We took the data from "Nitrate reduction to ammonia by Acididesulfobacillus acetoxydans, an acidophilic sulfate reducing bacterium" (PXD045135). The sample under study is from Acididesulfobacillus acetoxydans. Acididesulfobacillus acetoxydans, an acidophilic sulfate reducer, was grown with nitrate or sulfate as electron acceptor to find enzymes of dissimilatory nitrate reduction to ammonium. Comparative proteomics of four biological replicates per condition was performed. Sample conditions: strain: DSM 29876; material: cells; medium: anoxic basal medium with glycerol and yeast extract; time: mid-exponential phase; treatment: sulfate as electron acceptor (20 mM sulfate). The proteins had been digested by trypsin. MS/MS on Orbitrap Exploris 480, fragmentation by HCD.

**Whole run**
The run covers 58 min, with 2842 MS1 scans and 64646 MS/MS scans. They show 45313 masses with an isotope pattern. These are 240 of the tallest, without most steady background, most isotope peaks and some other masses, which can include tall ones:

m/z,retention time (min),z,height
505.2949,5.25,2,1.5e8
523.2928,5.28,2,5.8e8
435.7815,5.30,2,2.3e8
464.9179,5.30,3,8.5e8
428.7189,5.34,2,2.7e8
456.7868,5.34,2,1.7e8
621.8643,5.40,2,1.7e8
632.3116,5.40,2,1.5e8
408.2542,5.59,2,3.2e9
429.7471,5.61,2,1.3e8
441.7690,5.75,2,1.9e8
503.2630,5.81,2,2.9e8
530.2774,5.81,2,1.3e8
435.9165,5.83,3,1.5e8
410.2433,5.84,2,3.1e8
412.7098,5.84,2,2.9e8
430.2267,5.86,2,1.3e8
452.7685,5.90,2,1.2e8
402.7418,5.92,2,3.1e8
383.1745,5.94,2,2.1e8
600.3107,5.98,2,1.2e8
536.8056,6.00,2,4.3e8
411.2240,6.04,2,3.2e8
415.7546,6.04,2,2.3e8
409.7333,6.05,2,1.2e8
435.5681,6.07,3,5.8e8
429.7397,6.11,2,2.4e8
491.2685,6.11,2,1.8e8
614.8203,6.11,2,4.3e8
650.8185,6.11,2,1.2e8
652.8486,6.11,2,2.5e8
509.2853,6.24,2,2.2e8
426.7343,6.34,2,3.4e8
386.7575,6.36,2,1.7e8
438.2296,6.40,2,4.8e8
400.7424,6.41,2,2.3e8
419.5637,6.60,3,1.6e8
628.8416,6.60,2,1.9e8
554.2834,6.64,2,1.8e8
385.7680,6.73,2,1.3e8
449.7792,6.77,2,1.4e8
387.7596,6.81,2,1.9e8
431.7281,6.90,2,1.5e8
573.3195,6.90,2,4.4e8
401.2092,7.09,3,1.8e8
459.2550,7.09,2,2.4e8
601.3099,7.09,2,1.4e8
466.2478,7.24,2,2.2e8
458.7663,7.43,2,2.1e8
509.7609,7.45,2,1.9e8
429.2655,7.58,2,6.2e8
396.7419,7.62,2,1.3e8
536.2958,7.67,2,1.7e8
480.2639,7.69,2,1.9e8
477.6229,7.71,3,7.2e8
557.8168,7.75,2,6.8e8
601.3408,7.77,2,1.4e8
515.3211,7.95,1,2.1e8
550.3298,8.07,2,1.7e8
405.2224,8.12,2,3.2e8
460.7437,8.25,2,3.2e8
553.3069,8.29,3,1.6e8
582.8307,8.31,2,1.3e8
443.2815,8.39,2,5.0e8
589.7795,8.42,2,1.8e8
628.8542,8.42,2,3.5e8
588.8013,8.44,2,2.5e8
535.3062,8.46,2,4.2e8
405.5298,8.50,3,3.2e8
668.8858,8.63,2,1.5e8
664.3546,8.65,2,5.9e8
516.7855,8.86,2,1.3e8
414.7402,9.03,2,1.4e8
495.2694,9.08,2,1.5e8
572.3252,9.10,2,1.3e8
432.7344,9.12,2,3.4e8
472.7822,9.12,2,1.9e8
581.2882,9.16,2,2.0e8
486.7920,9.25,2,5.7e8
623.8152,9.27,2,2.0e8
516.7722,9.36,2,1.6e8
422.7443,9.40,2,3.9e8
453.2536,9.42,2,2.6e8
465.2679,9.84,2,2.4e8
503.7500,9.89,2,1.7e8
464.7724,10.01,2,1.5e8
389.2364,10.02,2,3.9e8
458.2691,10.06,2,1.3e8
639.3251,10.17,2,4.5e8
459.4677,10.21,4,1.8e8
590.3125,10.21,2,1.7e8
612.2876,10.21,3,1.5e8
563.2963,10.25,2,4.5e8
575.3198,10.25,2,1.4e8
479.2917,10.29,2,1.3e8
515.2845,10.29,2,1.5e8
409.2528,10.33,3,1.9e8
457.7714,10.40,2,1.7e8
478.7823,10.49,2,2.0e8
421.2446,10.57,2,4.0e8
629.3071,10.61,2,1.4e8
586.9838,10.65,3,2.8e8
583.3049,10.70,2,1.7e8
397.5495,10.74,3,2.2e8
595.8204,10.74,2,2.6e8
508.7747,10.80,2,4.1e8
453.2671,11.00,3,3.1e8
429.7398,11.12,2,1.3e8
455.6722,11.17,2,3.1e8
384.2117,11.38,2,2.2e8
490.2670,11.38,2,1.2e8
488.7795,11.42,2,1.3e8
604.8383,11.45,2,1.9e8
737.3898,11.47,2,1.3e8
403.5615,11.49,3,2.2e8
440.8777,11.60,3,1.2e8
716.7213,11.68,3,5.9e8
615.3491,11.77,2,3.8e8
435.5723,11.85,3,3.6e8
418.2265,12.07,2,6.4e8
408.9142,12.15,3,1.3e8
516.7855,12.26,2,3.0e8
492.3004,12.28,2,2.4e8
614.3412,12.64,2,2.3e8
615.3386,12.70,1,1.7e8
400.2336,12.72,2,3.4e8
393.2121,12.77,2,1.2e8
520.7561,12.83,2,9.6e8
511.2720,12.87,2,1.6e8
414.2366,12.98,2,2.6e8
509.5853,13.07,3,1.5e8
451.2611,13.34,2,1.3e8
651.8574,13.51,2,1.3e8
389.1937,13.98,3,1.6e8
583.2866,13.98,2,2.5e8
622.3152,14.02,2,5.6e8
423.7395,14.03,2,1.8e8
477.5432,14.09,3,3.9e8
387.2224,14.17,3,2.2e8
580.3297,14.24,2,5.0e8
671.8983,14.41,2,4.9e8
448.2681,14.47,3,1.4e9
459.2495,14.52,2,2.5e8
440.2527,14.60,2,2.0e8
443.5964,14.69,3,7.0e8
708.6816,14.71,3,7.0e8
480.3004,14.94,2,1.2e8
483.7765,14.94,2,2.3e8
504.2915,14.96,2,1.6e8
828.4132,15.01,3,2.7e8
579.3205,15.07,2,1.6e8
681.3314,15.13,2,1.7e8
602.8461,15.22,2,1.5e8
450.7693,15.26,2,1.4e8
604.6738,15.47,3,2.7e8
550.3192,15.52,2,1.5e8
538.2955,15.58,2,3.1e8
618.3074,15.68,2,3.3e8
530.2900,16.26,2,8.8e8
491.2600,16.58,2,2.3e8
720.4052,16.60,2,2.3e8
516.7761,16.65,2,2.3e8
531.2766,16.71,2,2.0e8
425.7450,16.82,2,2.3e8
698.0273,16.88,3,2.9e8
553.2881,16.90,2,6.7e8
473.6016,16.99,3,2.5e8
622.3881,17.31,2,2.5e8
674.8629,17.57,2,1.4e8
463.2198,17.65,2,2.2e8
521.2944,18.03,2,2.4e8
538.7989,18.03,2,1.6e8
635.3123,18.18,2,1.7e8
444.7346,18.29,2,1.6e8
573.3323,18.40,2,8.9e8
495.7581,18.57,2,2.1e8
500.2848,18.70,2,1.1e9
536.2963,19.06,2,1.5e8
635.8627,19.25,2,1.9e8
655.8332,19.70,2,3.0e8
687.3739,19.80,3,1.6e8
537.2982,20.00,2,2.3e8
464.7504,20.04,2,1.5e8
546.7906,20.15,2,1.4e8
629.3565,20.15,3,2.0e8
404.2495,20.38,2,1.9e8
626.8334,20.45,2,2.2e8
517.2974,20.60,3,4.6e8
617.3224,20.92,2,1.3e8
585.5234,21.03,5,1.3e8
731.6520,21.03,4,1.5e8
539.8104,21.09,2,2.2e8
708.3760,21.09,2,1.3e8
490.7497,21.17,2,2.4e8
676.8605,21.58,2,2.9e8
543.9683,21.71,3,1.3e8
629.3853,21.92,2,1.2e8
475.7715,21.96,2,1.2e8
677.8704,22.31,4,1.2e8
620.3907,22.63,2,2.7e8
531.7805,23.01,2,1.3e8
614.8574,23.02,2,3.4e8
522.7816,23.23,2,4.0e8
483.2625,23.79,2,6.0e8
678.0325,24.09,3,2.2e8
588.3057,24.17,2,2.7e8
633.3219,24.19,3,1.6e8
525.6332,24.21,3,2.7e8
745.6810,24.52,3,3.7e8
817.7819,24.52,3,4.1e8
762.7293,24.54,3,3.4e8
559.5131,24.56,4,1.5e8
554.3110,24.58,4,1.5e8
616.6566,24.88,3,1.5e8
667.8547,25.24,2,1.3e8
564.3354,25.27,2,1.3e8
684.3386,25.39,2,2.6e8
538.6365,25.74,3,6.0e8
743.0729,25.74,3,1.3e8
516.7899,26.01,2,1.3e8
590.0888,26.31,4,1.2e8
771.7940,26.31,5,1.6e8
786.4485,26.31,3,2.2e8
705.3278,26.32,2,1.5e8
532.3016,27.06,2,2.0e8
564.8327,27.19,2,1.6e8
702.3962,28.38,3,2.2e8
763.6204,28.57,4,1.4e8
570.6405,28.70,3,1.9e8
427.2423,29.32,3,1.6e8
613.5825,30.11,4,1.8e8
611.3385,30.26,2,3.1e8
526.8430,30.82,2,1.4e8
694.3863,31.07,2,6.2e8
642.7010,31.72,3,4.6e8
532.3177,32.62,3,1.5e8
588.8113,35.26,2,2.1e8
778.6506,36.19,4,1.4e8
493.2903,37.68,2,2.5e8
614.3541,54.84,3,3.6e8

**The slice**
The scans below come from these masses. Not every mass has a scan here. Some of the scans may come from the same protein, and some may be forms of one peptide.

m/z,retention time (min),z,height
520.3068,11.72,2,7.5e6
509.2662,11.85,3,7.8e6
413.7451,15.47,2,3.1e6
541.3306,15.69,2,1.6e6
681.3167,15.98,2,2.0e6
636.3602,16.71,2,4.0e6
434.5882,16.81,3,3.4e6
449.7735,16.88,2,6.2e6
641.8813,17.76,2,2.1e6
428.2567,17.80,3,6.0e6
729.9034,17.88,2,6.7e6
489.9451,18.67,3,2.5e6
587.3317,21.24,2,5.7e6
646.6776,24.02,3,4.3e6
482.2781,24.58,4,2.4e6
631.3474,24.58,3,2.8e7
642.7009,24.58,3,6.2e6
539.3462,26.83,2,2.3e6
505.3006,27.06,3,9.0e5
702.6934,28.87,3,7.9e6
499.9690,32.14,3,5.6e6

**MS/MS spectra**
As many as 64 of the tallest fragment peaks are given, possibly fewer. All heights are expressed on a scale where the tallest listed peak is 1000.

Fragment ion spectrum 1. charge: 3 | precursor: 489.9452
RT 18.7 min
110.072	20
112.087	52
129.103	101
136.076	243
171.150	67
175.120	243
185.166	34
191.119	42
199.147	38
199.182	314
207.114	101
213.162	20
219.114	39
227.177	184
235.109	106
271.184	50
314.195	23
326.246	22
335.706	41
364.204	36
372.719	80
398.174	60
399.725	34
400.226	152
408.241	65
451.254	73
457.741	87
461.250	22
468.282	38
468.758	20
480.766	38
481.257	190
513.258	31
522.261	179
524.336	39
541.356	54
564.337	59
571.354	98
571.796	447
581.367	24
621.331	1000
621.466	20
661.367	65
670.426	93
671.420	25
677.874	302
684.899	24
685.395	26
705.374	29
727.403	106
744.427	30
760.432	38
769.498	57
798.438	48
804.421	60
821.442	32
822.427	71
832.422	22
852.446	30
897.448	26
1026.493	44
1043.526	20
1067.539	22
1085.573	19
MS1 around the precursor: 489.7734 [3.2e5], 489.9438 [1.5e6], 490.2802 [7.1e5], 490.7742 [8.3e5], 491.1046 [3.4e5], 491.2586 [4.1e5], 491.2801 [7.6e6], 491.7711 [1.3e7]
Marked peaks:
- 175.120: y1
- 541.356: y4
- 271.184: y4^2
- 335.706: y5^2
- 400.226: y6^2
- 457.741: y7^2
- 1043.526: y8
- 522.261: y8^2
- 571.796: y9^2
- 621.331: y10^2
- 677.874: y11^2
- 227.177: b2
- 326.246: b3
- 314.195: y2-17
- 524.336: y4-17
- 897.448: y7-17
- 1026.493: y8-17
- 513.258: y8-18^2
- 199.182: a2
- 171.150: int(VV-28)
- 185.166: int(LV-28)
- 199.147: int(VV)
- 213.162: int(LV)
- 112.087: Imm-R-17
Sequence: ILVVEDEEPIRR
Posterior probability: 99%

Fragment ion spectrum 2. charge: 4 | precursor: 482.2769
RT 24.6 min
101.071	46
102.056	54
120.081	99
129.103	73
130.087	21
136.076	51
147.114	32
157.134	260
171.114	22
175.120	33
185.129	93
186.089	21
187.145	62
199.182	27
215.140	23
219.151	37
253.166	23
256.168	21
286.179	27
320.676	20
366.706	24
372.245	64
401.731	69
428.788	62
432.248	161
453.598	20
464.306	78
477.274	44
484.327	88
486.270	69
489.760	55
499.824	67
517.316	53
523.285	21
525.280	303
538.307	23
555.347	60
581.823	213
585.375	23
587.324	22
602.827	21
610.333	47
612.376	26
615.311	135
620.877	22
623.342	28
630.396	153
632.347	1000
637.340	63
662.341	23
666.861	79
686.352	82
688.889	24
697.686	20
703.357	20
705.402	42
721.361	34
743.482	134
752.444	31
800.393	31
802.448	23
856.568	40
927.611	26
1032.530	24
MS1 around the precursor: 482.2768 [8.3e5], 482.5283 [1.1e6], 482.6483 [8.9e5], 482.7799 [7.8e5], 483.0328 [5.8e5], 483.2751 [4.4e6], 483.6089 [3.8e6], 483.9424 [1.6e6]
Marked peaks:
- 147.114: y1
- 517.316: y4
- 630.396: y5
- 743.482: y6
- 372.245: y6^2
- 856.568: y7
- 428.788: y7^2
- 927.611: y8
- 464.306: y8^2
- 499.824: y9^2
- 620.877: y11^2
- 486.270: b4
- 615.311: b5
- 686.352: b6
- 800.393: b7
- 705.402: b13^2
- 129.103: y1-18
- 130.087: y1-17
- 555.347: y10-17^2
- 253.166: b2-17
- 256.168: int(AAL)
- 101.071: Imm-Q
- 102.056: Imm-E
Sequence: LRSEEANQAALLLDRVK
Posterior probability: 99%

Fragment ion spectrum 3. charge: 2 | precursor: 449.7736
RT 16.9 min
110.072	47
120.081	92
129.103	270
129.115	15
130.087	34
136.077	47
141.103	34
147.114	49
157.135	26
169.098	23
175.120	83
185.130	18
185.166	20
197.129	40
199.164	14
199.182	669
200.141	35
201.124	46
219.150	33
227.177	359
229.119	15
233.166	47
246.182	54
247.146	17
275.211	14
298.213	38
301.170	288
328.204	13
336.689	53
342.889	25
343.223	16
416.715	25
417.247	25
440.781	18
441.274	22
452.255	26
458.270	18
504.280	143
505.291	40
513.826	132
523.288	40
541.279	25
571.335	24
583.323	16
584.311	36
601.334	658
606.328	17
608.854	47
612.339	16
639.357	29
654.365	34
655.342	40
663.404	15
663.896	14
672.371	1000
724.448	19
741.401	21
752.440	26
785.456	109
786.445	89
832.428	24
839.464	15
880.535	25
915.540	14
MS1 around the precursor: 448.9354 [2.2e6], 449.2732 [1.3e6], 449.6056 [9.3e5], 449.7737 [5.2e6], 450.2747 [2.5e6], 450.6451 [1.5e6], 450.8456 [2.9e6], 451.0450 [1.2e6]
Marked peaks:
- 175.120: y1
- 417.247: y3
- 504.280: y4
- 601.334: y5
- 301.170: y5^2
- 672.371: y6
- 336.689: y6^2
- 785.456: y7
- 227.177: b2
- 298.213: b3
- 583.323: y5-18
- 584.311: y5-17
- 654.365: y6-18
- 655.342: y6-17
- 199.182: a2
- 141.103: int(AP-28)
- 157.135: int(IA-28)
- 169.098: int(AP)
- 185.130: int(IA)
- 201.124: int(SI)
- 129.115: Imm-R
Sequence: LIAPSIER
Posterior probability: 99%

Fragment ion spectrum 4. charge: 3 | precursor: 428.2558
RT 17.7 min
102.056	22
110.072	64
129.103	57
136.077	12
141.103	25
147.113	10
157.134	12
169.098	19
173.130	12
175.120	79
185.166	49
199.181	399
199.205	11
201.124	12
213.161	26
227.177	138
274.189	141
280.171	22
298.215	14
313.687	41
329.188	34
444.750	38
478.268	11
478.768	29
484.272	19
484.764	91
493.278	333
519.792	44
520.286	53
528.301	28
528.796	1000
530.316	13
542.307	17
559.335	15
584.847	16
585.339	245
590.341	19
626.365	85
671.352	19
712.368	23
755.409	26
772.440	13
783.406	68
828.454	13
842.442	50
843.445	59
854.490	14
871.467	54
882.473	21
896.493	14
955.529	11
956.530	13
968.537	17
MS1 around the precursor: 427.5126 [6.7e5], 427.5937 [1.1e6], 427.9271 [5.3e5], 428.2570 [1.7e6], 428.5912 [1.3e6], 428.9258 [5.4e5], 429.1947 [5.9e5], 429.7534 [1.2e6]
Against scan 3, this peptide measures about 384.21 Da heavier. Recurring here: that scan's b2, b3 and y1. Moved by the same mass, divided by the ion's charge: scan 3's y5^2 to 493.278 (y8^2 here), y6^2 to 528.796 (y9^2 here).
Marked peaks:
- 175.120: y1
- 274.189: y2
- 559.335: y4
- 280.171: y4^2
- 444.750: y7^2
- 493.278: y8^2
- 329.188: y8^3
- 528.796: y9^2
- 585.339: y10^2
- 227.177: b2
- 298.215: b3
- 542.307: y4-17
- 671.352: y5-17
- 871.467: y7-17
- 484.272: y8-18^2
- 484.764: y8-17^2
- 519.792: y9-18^2
- 520.286: y9-17^2
- 199.181: a2
- 141.103: int(AP-28)
- 169.098: int(AP)
- 173.130: int(SI-28)
- 201.124: int(SI)
- 712.368: int(PSIERE)
- 102.056: Imm-E
Sequence: LIAPSIEREVR
Posterior probability: 99%
Likely interfering peptide: LLVLSEPPKER, charge 3, m/z 427.59; its peaks: y5 626.365, y6 755.409, y7 842.442, y8 955.529

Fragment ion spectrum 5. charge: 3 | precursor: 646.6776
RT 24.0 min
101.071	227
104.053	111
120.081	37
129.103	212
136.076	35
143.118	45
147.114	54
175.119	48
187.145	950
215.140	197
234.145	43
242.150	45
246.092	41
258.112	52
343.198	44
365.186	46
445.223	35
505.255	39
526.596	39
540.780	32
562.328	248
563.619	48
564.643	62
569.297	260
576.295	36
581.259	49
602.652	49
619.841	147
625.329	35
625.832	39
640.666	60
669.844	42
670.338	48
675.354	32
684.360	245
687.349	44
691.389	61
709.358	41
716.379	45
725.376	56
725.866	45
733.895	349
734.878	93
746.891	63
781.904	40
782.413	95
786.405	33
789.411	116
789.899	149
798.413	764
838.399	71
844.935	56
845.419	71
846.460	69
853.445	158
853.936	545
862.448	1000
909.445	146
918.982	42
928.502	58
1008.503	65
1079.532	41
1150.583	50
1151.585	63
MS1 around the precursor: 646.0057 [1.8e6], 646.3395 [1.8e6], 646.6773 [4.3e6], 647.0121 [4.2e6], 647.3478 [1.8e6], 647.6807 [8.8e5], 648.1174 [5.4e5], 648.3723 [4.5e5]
Marked peaks:
- 147.114: y1
- 691.389: y5
- 562.328: y8^2
- 619.841: y9^2
- 684.360: y10^2
- 733.895: y11^2
- 798.413: y12^2
- 862.448: y13^2
- 918.982: y14^2
- 215.140: b2
- 343.198: b3
- 129.103: y1-18
- 675.354: y10-18^2
- 725.376: y11-17^2
- 789.411: y12-18^2
- 789.899: y12-17^2
- 853.445: y13-18^2
- 853.936: y13-17^2
- 187.145: a2
- 640.666: prec-18^3
- 242.150: int(LQ)
- 258.112: int(QE)
- 101.071: Imm-Q
- 136.076: Imm-Y
Sequence: TLQEVEDLYRPYRQK
Posterior probability: 99%
Likely interfering peptide: MNKAELVAAVAEKTDMSK, charge 3, m/z 646.00; its peaks: y2 234.145, b2 246.092, y3 365.186, b4 445.223, y5 581.259, b6 687.349, y6 709.358, y7 838.399, y8 909.445, b9 928.502, y9 1008.503, y11 1150.583

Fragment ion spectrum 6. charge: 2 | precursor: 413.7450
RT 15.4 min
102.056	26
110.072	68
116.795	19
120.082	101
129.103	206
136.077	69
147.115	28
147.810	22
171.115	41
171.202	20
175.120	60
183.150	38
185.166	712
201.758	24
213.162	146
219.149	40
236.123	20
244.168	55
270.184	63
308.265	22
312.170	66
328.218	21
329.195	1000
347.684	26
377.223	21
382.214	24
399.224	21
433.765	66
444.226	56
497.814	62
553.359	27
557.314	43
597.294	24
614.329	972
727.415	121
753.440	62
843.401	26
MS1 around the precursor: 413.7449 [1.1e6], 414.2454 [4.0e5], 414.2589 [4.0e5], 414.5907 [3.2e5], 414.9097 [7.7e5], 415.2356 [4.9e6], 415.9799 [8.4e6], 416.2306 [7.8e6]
Marked peaks:
- 175.120: y1
- 329.195: y3
- 444.226: y4
- 557.314: y5
- 614.329: y6
- 727.415: y7
- 213.162: b2
- 270.184: b3
- 312.170: y3-17
- 185.166: a2
- 171.115: int(IG)
- 399.224: int(IGLD)
Sequence: VIGLDPGR
Posterior probability: 99%

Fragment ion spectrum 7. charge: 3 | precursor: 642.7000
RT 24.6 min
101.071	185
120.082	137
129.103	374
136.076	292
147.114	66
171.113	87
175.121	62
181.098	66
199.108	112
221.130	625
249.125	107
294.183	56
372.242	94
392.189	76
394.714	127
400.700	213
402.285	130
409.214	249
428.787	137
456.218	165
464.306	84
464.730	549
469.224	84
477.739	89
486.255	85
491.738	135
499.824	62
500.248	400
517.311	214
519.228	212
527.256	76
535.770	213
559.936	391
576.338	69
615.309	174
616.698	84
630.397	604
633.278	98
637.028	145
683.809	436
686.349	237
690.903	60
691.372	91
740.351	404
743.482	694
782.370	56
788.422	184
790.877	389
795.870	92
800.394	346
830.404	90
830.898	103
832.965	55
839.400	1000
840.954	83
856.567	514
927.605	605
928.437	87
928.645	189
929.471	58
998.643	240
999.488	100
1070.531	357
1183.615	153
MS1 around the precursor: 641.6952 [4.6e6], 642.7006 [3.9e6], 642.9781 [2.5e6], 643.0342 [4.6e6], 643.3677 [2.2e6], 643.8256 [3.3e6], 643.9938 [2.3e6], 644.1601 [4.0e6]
The same neutral mass as scan 2, in a different charge state and at about the same time. Shared peaks include scan 2's y5, y6, y6^2, y7, y7^2, y8, y8^2 and y9^2.
Marked peaks:
- 147.114: y1
- 402.285: y3
- 517.311: y4
- 630.397: y5
- 743.482: y6
- 372.242: y6^2
- 856.567: y7
- 428.787: y7^2
- 927.605: y8
- 464.306: y8^2
- 998.643: y9
- 499.824: y9^2
- 615.309: b5
- 686.349: b6
- 800.394: b7
- 400.700: b7^2
- 464.730: b8^2
- 999.488: b9
- 500.248: b9^2
- 1070.531: b10
- 535.770: b10^2
- 1183.615: b11
- 840.954: b15^2
- 129.103: y1-18
- 392.189: b7-17^2
- 456.218: b8-17^2
- 491.738: b9-17^2
- 527.256: b10-17^2
- 637.028: prec-17^3
- 101.071: Imm-Q
Sequence: LRSEEANQAALLLDRVK
Posterior probability: 99%

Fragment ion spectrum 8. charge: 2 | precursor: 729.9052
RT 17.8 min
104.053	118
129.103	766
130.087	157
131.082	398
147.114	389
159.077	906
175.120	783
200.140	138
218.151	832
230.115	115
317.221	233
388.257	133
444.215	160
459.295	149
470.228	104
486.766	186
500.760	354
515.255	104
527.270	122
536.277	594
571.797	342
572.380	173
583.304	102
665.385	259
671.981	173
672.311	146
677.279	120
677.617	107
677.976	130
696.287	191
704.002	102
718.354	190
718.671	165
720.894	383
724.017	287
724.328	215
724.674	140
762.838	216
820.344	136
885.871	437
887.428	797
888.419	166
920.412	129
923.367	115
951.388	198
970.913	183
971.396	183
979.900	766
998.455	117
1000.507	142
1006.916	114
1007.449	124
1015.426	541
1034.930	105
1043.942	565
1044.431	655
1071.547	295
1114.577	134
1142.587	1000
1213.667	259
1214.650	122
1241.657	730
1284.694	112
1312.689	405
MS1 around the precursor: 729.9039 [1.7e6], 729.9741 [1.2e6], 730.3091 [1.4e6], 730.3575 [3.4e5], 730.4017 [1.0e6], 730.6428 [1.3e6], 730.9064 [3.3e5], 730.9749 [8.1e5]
Marked peaks:
- 147.114: y1
- 218.151: y2
- 317.221: y3
- 388.257: y4
- 459.295: y5
- 572.380: y6
- 665.385: y13^2
- 515.255: b4
- 887.428: b8
- 444.215: b8^2
- 1000.507: b9
- 500.760: b9^2
- 1071.547: b10
- 536.277: b10^2
- 1142.587: b11
- 571.797: b11^2
- 1241.657: b12
- 1312.689: b13
- 129.103: y1-18
- 130.087: y1-17
- 200.140: y2-18
- 527.270: b10-18^2
- 1213.667: a12
- 1284.694: a13
- 720.894: prec-18^2
- 230.115: int(TQ)
Sequence: ERTQSLGDIAAVAK
Posterior probability: 99%

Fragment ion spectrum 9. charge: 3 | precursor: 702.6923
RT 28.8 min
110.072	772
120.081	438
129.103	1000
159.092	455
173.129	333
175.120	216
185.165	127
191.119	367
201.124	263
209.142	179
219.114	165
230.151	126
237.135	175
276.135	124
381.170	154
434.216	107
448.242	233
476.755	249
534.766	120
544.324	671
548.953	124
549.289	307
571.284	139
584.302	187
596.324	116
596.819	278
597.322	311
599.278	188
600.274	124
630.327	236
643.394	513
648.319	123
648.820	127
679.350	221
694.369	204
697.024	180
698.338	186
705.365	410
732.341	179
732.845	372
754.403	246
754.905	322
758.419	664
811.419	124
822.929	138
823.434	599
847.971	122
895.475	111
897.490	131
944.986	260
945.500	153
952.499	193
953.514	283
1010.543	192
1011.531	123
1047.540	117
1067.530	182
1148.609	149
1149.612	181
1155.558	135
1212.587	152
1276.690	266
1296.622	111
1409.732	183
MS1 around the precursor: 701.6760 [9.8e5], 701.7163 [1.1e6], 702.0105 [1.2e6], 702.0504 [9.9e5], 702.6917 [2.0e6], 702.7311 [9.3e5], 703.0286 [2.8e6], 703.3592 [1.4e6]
Marked peaks:
- 175.120: y1
- 544.324: y5
- 643.394: y6
- 758.419: y7
- 895.475: y8
- 448.242: y8^2
- 952.499: y9
- 476.755: y9^2
- 1067.530: y10
- 648.319: y12^2
- 754.403: y14^2
- 822.929: y15^2
- 219.114: b2
- 276.135: b3
- 599.278: b5
- 698.338: b6
- 811.419: b7
- 732.341: b13^2
- 191.119: a2
- 571.284: a5
- 697.024: prec-17^3
- 209.142: int(HV-28)
- 237.135: int(HV)
- 381.170: int(GWH)
- 110.072: Imm-H
- 120.081: Imm-F
- 159.092: Imm-W
- 648.820: y12^2 iso1
- 754.905: y14^2 iso1
Sequence: AFGWHVIEVDGHDVGALQR
Posterior probability: 99%

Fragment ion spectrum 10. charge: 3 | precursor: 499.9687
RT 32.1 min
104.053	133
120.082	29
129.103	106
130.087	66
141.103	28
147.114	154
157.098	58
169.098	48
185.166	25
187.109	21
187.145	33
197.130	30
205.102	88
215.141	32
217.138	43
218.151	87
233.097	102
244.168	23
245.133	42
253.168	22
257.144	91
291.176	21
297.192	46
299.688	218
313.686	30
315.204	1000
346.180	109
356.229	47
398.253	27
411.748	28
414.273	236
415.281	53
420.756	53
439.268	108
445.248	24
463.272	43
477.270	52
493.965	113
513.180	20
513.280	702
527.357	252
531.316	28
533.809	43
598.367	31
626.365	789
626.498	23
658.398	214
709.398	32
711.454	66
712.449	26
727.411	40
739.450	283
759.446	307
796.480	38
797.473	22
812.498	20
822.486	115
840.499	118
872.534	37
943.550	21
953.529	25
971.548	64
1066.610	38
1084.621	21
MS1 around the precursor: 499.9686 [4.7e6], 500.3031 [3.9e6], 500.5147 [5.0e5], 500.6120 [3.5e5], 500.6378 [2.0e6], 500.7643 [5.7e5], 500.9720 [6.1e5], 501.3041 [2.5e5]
Marked peaks:
- 147.114: y1
- 218.151: y2
- 315.204: y3
- 414.273: y4
- 527.357: y5
- 658.398: y6
- 759.446: y7
- 872.534: y8
- 398.253: b3
- 513.280: b4
- 257.144: b4^2
- 626.365: b5
- 313.686: b5^2
- 739.450: b6
- 840.499: b7
- 420.756: b7^2
- 1084.621: b9
- 129.103: y1-18
- 130.087: y1-17
- 297.192: y3-18
- 253.168: b2-17
- 822.486: b7-18
- 411.748: b7-18^2
- 953.529: b8-18
- 477.270: b8-18^2
- 1066.610: b9-18
- 533.809: b9-18^2
- 598.367: a5
- 711.454: a6
- 812.498: a7
- 493.965: prec-18^3
- 141.103: int(PA-28)
- 169.098: int(PA)
- 187.145: int(LT-28)
- 197.130: int(VP)
- 205.102: int(TM-28)
- 215.141: int(LT)
- 217.138: int(ML-28)
- 233.097: int(TM)
- 245.133: int(ML)
- 346.180: int(LTM)
- 445.248: int(TMLV)
- 104.053: Imm-M
Sequence: LRQDILTMLVPAK
Posterior probability: 99%

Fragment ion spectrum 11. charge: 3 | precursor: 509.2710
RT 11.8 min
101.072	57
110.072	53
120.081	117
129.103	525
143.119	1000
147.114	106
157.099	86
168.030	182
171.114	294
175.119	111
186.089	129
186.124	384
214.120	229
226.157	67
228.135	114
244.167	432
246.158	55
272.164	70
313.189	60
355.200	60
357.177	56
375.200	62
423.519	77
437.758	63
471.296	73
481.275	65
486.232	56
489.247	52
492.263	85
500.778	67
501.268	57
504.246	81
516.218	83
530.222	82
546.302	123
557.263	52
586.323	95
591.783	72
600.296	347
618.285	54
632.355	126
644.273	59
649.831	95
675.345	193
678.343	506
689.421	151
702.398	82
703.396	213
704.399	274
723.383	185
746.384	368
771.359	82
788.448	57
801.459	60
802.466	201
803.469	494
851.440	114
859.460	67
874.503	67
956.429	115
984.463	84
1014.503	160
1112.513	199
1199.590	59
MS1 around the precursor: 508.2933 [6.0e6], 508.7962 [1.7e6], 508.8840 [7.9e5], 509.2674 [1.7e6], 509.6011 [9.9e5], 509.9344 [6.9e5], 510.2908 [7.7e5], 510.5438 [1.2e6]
Marked peaks:
- 147.114: y1
- 244.167: y2
- 471.296: y4
- 586.323: y5
- 723.383: y6
- 851.440: y7
- 1014.503: y8
- 1199.590: y10
- 600.296: y10^2
- 649.831: y11^2
- 678.343: y12^2
- 171.114: b2
- 228.135: b3
- 675.345: b7
- 129.103: y1-18
- 226.157: y2-18
- 355.200: y3-17
- 591.783: y10-17^2
- 143.119: a2
- 157.099: int(VG)
- 186.089: int(GQ)
- 214.120: int(GVG)
- 313.189: int(VGVG)
- 101.072: Imm-Q
- 110.072: Imm-H
Sequence: AVGVGQYQHDVQPK
Posterior probability: 90%

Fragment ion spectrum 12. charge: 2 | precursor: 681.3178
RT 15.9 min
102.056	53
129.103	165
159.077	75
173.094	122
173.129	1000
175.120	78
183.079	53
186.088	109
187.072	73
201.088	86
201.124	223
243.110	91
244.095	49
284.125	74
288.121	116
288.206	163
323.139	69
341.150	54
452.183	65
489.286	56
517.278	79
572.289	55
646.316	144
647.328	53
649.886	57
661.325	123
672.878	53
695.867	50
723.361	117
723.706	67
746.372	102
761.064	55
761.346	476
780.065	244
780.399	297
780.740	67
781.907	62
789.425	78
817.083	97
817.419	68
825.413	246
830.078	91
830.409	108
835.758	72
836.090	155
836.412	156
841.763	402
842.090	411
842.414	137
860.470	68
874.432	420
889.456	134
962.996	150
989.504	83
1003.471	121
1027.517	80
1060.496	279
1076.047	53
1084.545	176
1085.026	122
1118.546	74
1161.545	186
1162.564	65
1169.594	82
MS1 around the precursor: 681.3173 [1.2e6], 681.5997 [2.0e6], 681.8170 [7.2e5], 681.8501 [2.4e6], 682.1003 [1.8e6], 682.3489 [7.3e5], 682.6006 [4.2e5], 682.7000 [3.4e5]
Marked peaks:
- 175.120: y1
- 288.206: y2
- 517.278: y4
- 646.316: y5
- 761.346: y6
- 874.432: y7
- 1003.471: y8
- 1060.496: y9
- 1161.545: y10
- 201.088: b2
- 183.079: b2-18
- 284.125: b3-18
- 341.150: b4-18
- 102.056: a1
- 173.094: a2
- 288.121: int(TGE)
Sequence: EATGELDENDLR
Posterior probability: 99%

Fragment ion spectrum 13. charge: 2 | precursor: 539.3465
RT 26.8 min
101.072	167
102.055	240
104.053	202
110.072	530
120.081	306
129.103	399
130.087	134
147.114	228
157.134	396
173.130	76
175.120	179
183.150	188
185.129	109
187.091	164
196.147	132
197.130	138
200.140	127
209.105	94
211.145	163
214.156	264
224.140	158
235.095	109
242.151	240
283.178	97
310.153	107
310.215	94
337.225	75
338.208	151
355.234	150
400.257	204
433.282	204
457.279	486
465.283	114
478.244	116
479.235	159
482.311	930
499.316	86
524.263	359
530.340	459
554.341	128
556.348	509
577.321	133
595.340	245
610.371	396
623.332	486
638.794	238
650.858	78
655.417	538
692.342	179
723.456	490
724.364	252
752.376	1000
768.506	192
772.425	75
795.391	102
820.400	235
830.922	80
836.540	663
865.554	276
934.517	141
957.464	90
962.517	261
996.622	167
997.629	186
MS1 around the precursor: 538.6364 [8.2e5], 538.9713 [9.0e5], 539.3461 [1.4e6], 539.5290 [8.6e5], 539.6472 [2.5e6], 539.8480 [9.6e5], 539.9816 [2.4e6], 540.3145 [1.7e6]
Marked peaks:
- 175.120: y1
- 482.311: y4
- 610.371: y5
- 723.456: y6
- 836.540: y7
- 242.151: b2
- 355.234: b3
- 465.283: y4-17
- 224.140: b2-18
- 337.225: b3-18
- 338.208: b3-17
- 101.072: a1
- 214.156: a2
- 530.340: prec-18^2
Sequence: QLLLQPPLR
Posterior probability: 99%
Likely interfering peptide: RYFGVEPLVVGPGVK, charge 3, m/z 539.65; its peaks: y1 147.114, y4 400.257, y5 457.279, b4 524.263, y6 556.348, b5 623.332, y7 655.417, b6 752.376, y8 768.506, y9 865.554, b8 962.517

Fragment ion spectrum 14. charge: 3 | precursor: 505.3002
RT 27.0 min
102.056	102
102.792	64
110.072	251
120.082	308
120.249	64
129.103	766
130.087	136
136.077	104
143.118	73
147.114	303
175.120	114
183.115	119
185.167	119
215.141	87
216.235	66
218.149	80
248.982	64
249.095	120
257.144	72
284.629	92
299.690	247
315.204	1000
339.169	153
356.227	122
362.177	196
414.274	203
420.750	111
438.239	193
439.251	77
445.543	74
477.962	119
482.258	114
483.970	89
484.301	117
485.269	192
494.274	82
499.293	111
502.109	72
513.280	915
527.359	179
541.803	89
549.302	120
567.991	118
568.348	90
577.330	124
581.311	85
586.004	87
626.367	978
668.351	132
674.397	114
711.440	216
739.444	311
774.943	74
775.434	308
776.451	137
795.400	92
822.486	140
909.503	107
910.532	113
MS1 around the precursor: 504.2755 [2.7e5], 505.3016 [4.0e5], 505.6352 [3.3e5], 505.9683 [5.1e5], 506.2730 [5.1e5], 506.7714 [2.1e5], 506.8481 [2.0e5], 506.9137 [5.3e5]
Compared with scan 10, the neutral mass is about 15.99 Da heavier. The peaks in common include scan 10's b5, b6, b7^2, y1, y2, y3, y4 and y5. Moved by the same mass: scan 10's y6 to 674.397, y7 to 775.434.
Marked peaks:
- 147.114: y1
- 218.149: y2
- 315.204: y3
- 414.274: y4
- 527.359: y5
- 674.397: y6
- 775.434: y7
- 513.280: b4
- 257.144: b4^2
- 626.367: b5
- 739.444: b6
- 420.750: b7^2
- 494.274: b8^2
- 129.103: y1-18
- 130.087: y1-17
- 711.440: y7-64
- 822.486: b7-18
- 485.269: b8-18^2
- 541.803: b9-18^2
- 483.970: prec-64^3
- 499.293: prec-18^3
- 215.141: int(LT)
- 362.177: int(LTM[Oxidation])
- 484.301: prec-64^3 iso1
Sequence: LRQDILTM[Oxidation]LVPAK
Posterior probability: 99%

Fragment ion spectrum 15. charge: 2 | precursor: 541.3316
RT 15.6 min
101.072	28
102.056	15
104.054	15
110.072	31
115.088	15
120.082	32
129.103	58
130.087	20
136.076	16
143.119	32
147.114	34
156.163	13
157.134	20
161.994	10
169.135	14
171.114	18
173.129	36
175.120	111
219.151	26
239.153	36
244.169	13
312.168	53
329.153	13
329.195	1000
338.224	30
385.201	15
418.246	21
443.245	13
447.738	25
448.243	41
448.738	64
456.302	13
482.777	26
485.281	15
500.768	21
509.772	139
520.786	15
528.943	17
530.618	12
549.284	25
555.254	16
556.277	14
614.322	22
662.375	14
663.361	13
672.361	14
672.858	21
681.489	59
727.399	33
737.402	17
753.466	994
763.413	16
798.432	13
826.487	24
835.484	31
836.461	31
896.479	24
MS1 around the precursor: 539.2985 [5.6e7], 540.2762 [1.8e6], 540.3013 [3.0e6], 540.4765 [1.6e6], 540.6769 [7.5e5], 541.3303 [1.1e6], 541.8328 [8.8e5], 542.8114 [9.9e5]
Against scan 6, this peptide measures about 255.17 Da heavier. The peaks in common include that scan's y1, y3, y6 and y7.
Marked peaks:
- 175.120: y1
- 329.195: y3
- 614.322: y6
- 727.399: y7
- 826.487: y8
- 753.466: b7
- 312.168: y3-17
- 239.153: b2-17
- 338.224: b3-17
- 143.119: int(IG-28)
- 171.114: int(IG)
Sequence: VRVIGLDPGR
Posterior probability: 99%

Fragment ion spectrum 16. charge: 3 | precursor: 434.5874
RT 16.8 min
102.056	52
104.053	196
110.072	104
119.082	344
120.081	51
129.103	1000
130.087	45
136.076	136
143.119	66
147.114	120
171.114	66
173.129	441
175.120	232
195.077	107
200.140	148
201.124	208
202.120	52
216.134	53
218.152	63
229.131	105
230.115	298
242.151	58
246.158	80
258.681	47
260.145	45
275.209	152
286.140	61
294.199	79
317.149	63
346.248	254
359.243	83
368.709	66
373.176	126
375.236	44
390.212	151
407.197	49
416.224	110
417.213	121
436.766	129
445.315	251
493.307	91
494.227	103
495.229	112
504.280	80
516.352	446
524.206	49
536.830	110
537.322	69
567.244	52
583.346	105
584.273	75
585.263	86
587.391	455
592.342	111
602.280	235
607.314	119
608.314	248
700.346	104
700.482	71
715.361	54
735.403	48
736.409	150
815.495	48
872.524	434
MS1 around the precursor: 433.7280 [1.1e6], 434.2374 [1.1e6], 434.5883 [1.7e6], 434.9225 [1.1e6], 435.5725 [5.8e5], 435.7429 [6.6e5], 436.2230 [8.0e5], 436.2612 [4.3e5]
Marked peaks:
- 147.114: y1
- 275.209: y2
- 346.248: y3
- 445.315: y4
- 516.352: y5
- 258.681: y5^2
- 587.391: y6
- 294.199: y6^2
- 700.482: y7
- 815.495: y8
- 872.524: y9
- 436.766: y9^2
- 493.307: y10^2
- 536.830: y11^2
- 230.115: b2
- 317.149: b3
- 602.280: b6
- 715.361: b7
- 129.103: y1-18
- 130.087: y1-17
- 592.342: y12-17^2
- 584.273: b6-18
- 202.120: a2
- 242.151: int(AAV)
- 286.140: int(LGD)
- 373.176: int(SLGD)
Sequence: TQSLGDIAAVAKK
Posterior probability: 99%

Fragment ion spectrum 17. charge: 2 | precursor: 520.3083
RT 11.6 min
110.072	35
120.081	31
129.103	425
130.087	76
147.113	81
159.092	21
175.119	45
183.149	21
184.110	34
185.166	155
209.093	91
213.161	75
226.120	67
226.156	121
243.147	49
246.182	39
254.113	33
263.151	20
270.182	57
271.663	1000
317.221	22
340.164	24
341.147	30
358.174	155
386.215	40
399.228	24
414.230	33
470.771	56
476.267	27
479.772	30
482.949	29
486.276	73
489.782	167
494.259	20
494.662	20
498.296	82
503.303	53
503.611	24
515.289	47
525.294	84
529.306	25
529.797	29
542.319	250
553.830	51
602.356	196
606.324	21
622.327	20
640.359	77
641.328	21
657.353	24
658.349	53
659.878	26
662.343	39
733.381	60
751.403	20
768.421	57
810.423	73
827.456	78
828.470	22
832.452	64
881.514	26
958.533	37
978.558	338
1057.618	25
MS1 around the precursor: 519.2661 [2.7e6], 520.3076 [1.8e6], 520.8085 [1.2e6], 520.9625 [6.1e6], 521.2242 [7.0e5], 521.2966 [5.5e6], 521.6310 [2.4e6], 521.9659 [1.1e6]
Compared with scan 6, this peptide measures about 213.13 Da heavier. Shared peaks include scan 6's b2, b3 and y1. Moved by the same mass: scan 6's y3 to 542.319 (y5 here), y4 to 657.353 (y6 here), y6 to 827.456 (y8 here).
Marked peaks:
- 175.119: y1
- 542.319: y5
- 271.663: y5^2
- 657.353: y6
- 827.456: y8
- 414.230: y8^2
- 470.771: y9^2
- 213.161: b2
- 270.182: b3
- 498.296: b5
- 525.294: y5-17
- 263.151: y5-17^2
- 810.423: y8-17
- 185.166: a2
- 399.228: int(IGLD)
Sequence: VIGLDPGRGR
Posterior probability: 99%
Likely interfering peptide: NKDPKPLQHWAVK, charge 3, m/z 520.96; its peaks: y1 147.113, b2 243.147, y2 246.182, y3 317.221, b3 358.174, y4 503.303, y5 640.359, y6 768.421, y8 978.558

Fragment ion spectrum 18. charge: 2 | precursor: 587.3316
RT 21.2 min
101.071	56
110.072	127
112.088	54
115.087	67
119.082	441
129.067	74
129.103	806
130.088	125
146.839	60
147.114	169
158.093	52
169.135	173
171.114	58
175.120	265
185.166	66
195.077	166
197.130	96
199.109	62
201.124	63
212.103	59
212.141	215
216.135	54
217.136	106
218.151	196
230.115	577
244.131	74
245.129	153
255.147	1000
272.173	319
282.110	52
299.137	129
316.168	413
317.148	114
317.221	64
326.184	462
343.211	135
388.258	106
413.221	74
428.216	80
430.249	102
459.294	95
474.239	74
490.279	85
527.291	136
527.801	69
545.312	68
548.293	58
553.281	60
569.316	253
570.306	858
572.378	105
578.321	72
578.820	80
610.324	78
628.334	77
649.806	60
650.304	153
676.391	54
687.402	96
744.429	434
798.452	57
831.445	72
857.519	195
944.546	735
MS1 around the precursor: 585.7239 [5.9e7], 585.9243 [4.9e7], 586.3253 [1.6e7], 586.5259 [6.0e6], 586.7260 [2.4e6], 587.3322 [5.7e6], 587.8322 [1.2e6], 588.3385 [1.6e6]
Compared with scan 16, this peptide measures about 128.09 Da lighter. Shared peaks include scan 16's b2, b3 and y1. Shifted by that mass: scan 16's y3 to 218.151 (y2 here), y4 to 317.221 (y3 here), y5 to 388.258 (y4 here), y6 to 459.294 (y5 here), y7 to 572.378 (y6 here).
Marked peaks:
- 147.114: y1
- 218.151: y2
- 317.221: y3
- 388.258: y4
- 459.294: y5
- 572.378: y6
- 687.402: y7
- 744.429: y8
- 857.519: y9
- 944.546: y10
- 230.115: b2
- 317.148: b3
- 129.103: y1-18
- 130.088: y1-17
- 201.124: y2-17
- 527.801: y11-18^2
- 212.103: b2-18
- 299.137: b3-18
- 578.321: prec-18^2
- 578.820: prec-17^2
- 101.071: Imm-Q
Sequence: TQSLGDIAAVAK
Posterior probability: 99%

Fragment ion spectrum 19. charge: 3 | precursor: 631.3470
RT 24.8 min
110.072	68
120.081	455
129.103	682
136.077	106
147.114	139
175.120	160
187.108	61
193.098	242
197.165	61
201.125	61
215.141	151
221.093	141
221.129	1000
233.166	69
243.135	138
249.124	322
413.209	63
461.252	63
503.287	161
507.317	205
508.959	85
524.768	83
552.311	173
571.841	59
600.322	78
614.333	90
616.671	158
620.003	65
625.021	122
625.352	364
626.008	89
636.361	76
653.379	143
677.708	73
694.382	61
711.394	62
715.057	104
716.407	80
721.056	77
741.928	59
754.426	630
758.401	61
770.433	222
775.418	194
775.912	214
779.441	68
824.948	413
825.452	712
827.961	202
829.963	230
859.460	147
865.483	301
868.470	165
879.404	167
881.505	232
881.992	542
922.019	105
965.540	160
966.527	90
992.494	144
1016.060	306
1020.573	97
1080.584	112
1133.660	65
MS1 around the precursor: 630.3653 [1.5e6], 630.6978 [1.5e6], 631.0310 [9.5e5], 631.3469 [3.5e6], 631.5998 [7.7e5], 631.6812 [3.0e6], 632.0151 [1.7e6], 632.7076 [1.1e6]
Marked peaks:
- 175.120: y1
- 461.252: y4
- 507.317: y9^2
- 571.841: y10^2
- 636.361: y11^2
- 508.959: y13^3
- 221.093: b2
- 879.404: b7
- 992.494: b8
- 859.460: b15^2
- 600.322: y5-17
- 770.433: y7-17
- 754.426: y13-17^2
- 827.961: y14-17^2
- 193.098: a2
- 120.081: Imm-F
- 136.077: Imm-Y
Sequence: GYFPREELLGLRQTGR
Posterior probability: 90%

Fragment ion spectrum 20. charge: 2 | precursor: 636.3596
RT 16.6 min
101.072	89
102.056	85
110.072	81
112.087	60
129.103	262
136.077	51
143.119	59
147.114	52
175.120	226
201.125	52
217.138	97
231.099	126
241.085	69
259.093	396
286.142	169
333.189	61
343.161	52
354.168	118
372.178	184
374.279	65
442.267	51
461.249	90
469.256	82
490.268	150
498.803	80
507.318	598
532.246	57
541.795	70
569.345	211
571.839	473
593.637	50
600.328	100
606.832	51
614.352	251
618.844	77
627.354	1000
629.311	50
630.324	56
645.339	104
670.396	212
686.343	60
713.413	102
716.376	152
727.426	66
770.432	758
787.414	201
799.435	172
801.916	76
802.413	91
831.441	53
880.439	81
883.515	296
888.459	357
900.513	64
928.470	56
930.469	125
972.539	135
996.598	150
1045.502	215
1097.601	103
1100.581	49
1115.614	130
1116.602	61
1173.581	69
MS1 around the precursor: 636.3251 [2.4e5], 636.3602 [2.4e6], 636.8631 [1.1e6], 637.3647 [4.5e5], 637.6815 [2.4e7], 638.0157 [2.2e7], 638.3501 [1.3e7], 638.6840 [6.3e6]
Compared with scan 19, this peptide measures about 620.31 Da lighter. The peaks in common include scan 19's y1, y4, y9^2 and y10^2. Moved by the same mass: scan 19's b7 to 259.093 (b2 here), b8 to 372.178 (b3 here).
Marked peaks:
- 175.120: y1
- 333.189: y3
- 461.249: y4
- 507.318: y9^2
- 571.839: y10^2
- 259.093: b2
- 372.178: b3
- 1097.601: b10
- 600.328: y5-17
- 713.413: y6-17
- 770.432: y7-17
- 883.515: y8-17
- 996.598: y9-17
- 498.803: y9-17^2
- 241.085: b2-18
- 354.168: b3-18
- 102.056: a1
- 231.099: a2
- 627.354: prec-18^2
- 101.072: Imm-Q
- 112.087: Imm-R-17
Sequence: EELLGLRQTGR
Posterior probability: 99%
Likely interfering peptide: VGEVTAALNGEGR, charge 2, m/z 636.83; its peaks: b3 286.142, y5 532.246, y6 645.339, y7 716.376, y8 787.414, y9 888.459

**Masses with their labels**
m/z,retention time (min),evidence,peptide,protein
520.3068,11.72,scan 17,VIGLDPGRGR,Protein tex (A0A8S0WX42)
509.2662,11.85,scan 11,AVGVGQYQHDVQPK,Protein tex (A0A8S0WX42)
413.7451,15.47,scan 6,VIGLDPGR,Protein tex (A0A8S0WX42)
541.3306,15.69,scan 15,VRVIGLDPGR,Protein tex (A0A8S0WX42)
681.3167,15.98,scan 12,EATGELDENDLR,Protein tex (A0A8S0WX42)
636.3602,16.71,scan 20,EELLGLRQTGR,1-deoxy-D-xylulose-5-phosphate synthase (A0A8S0WKY8)
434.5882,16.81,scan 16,TQSLGDIAAVAKK,Protein tex (A0A8S0WX42)
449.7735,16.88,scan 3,LIAPSIER,Protein tex (A0A8S0WX42)
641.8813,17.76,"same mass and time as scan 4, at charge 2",LIAPSIEREVR,Protein tex (A0A8S0WX42)
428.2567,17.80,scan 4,LIAPSIEREVR,Protein tex (A0A8S0WX42)
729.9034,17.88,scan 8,ERTQSLGDIAAVAK,Protein tex (A0A8S0WX42)
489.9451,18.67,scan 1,ILVVEDEEPIRR,Stage 0 sporulation protein A homolog (A0A8S0X633)
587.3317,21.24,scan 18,TQSLGDIAAVAK,Protein tex (A0A8S0WX42)
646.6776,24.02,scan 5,TLQEVEDLYRPYRQK,Protein tex (A0A8S0WX42)
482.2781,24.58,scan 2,LRSEEANQAALLLDRVK,5-dehydro-4-deoxy-D-glucuronate isomerase (A0A8S0WA91)
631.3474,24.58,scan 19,GYFPREELLGLRQTGR,1-deoxy-D-xylulose-5-phosphate synthase (A0A8S0WKY8)
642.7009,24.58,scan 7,LRSEEANQAALLLDRVK,5-dehydro-4-deoxy-D-glucuronate isomerase (A0A8S0WA91)
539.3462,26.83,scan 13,QLLLQPPLR,Protein tex (A0A8S0WX42)
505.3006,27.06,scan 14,LRQDILTM[Oxidation]LVPAK,1-deoxy-D-xylulose-5-phosphate synthase (A0A8S0WKY8)
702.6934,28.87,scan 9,AFGWHVIEVDGHDVGALQR,1-deoxy-D-xylulose-5-phosphate synthase (A0A8S0WKY8)
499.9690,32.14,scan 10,LRQDILTMLVPAK,1-deoxy-D-xylulose-5-phosphate synthase (A0A8S0WKY8)

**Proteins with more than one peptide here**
- Scans 3, 4, 5, 6, 8, 11, 12, 13, 15, 16, 17 and 18: 12 peptides of Protein tex (DEACI_0626, A0A8S0WX42). These scans cover residues 65-76, 118-132, 205-219, 296-306, 327-335, 475-488 and 719-730 of its 738 residues.
- Scans 9, 10, 14, 19 and 20: 4 peptides of 1-deoxy-D-xylulose-5-phosphate synthase (DEACI_0331, A0A8S0WKY8). These scans cover residues 15-27, 83-98 and 201-219 of its 278 residues.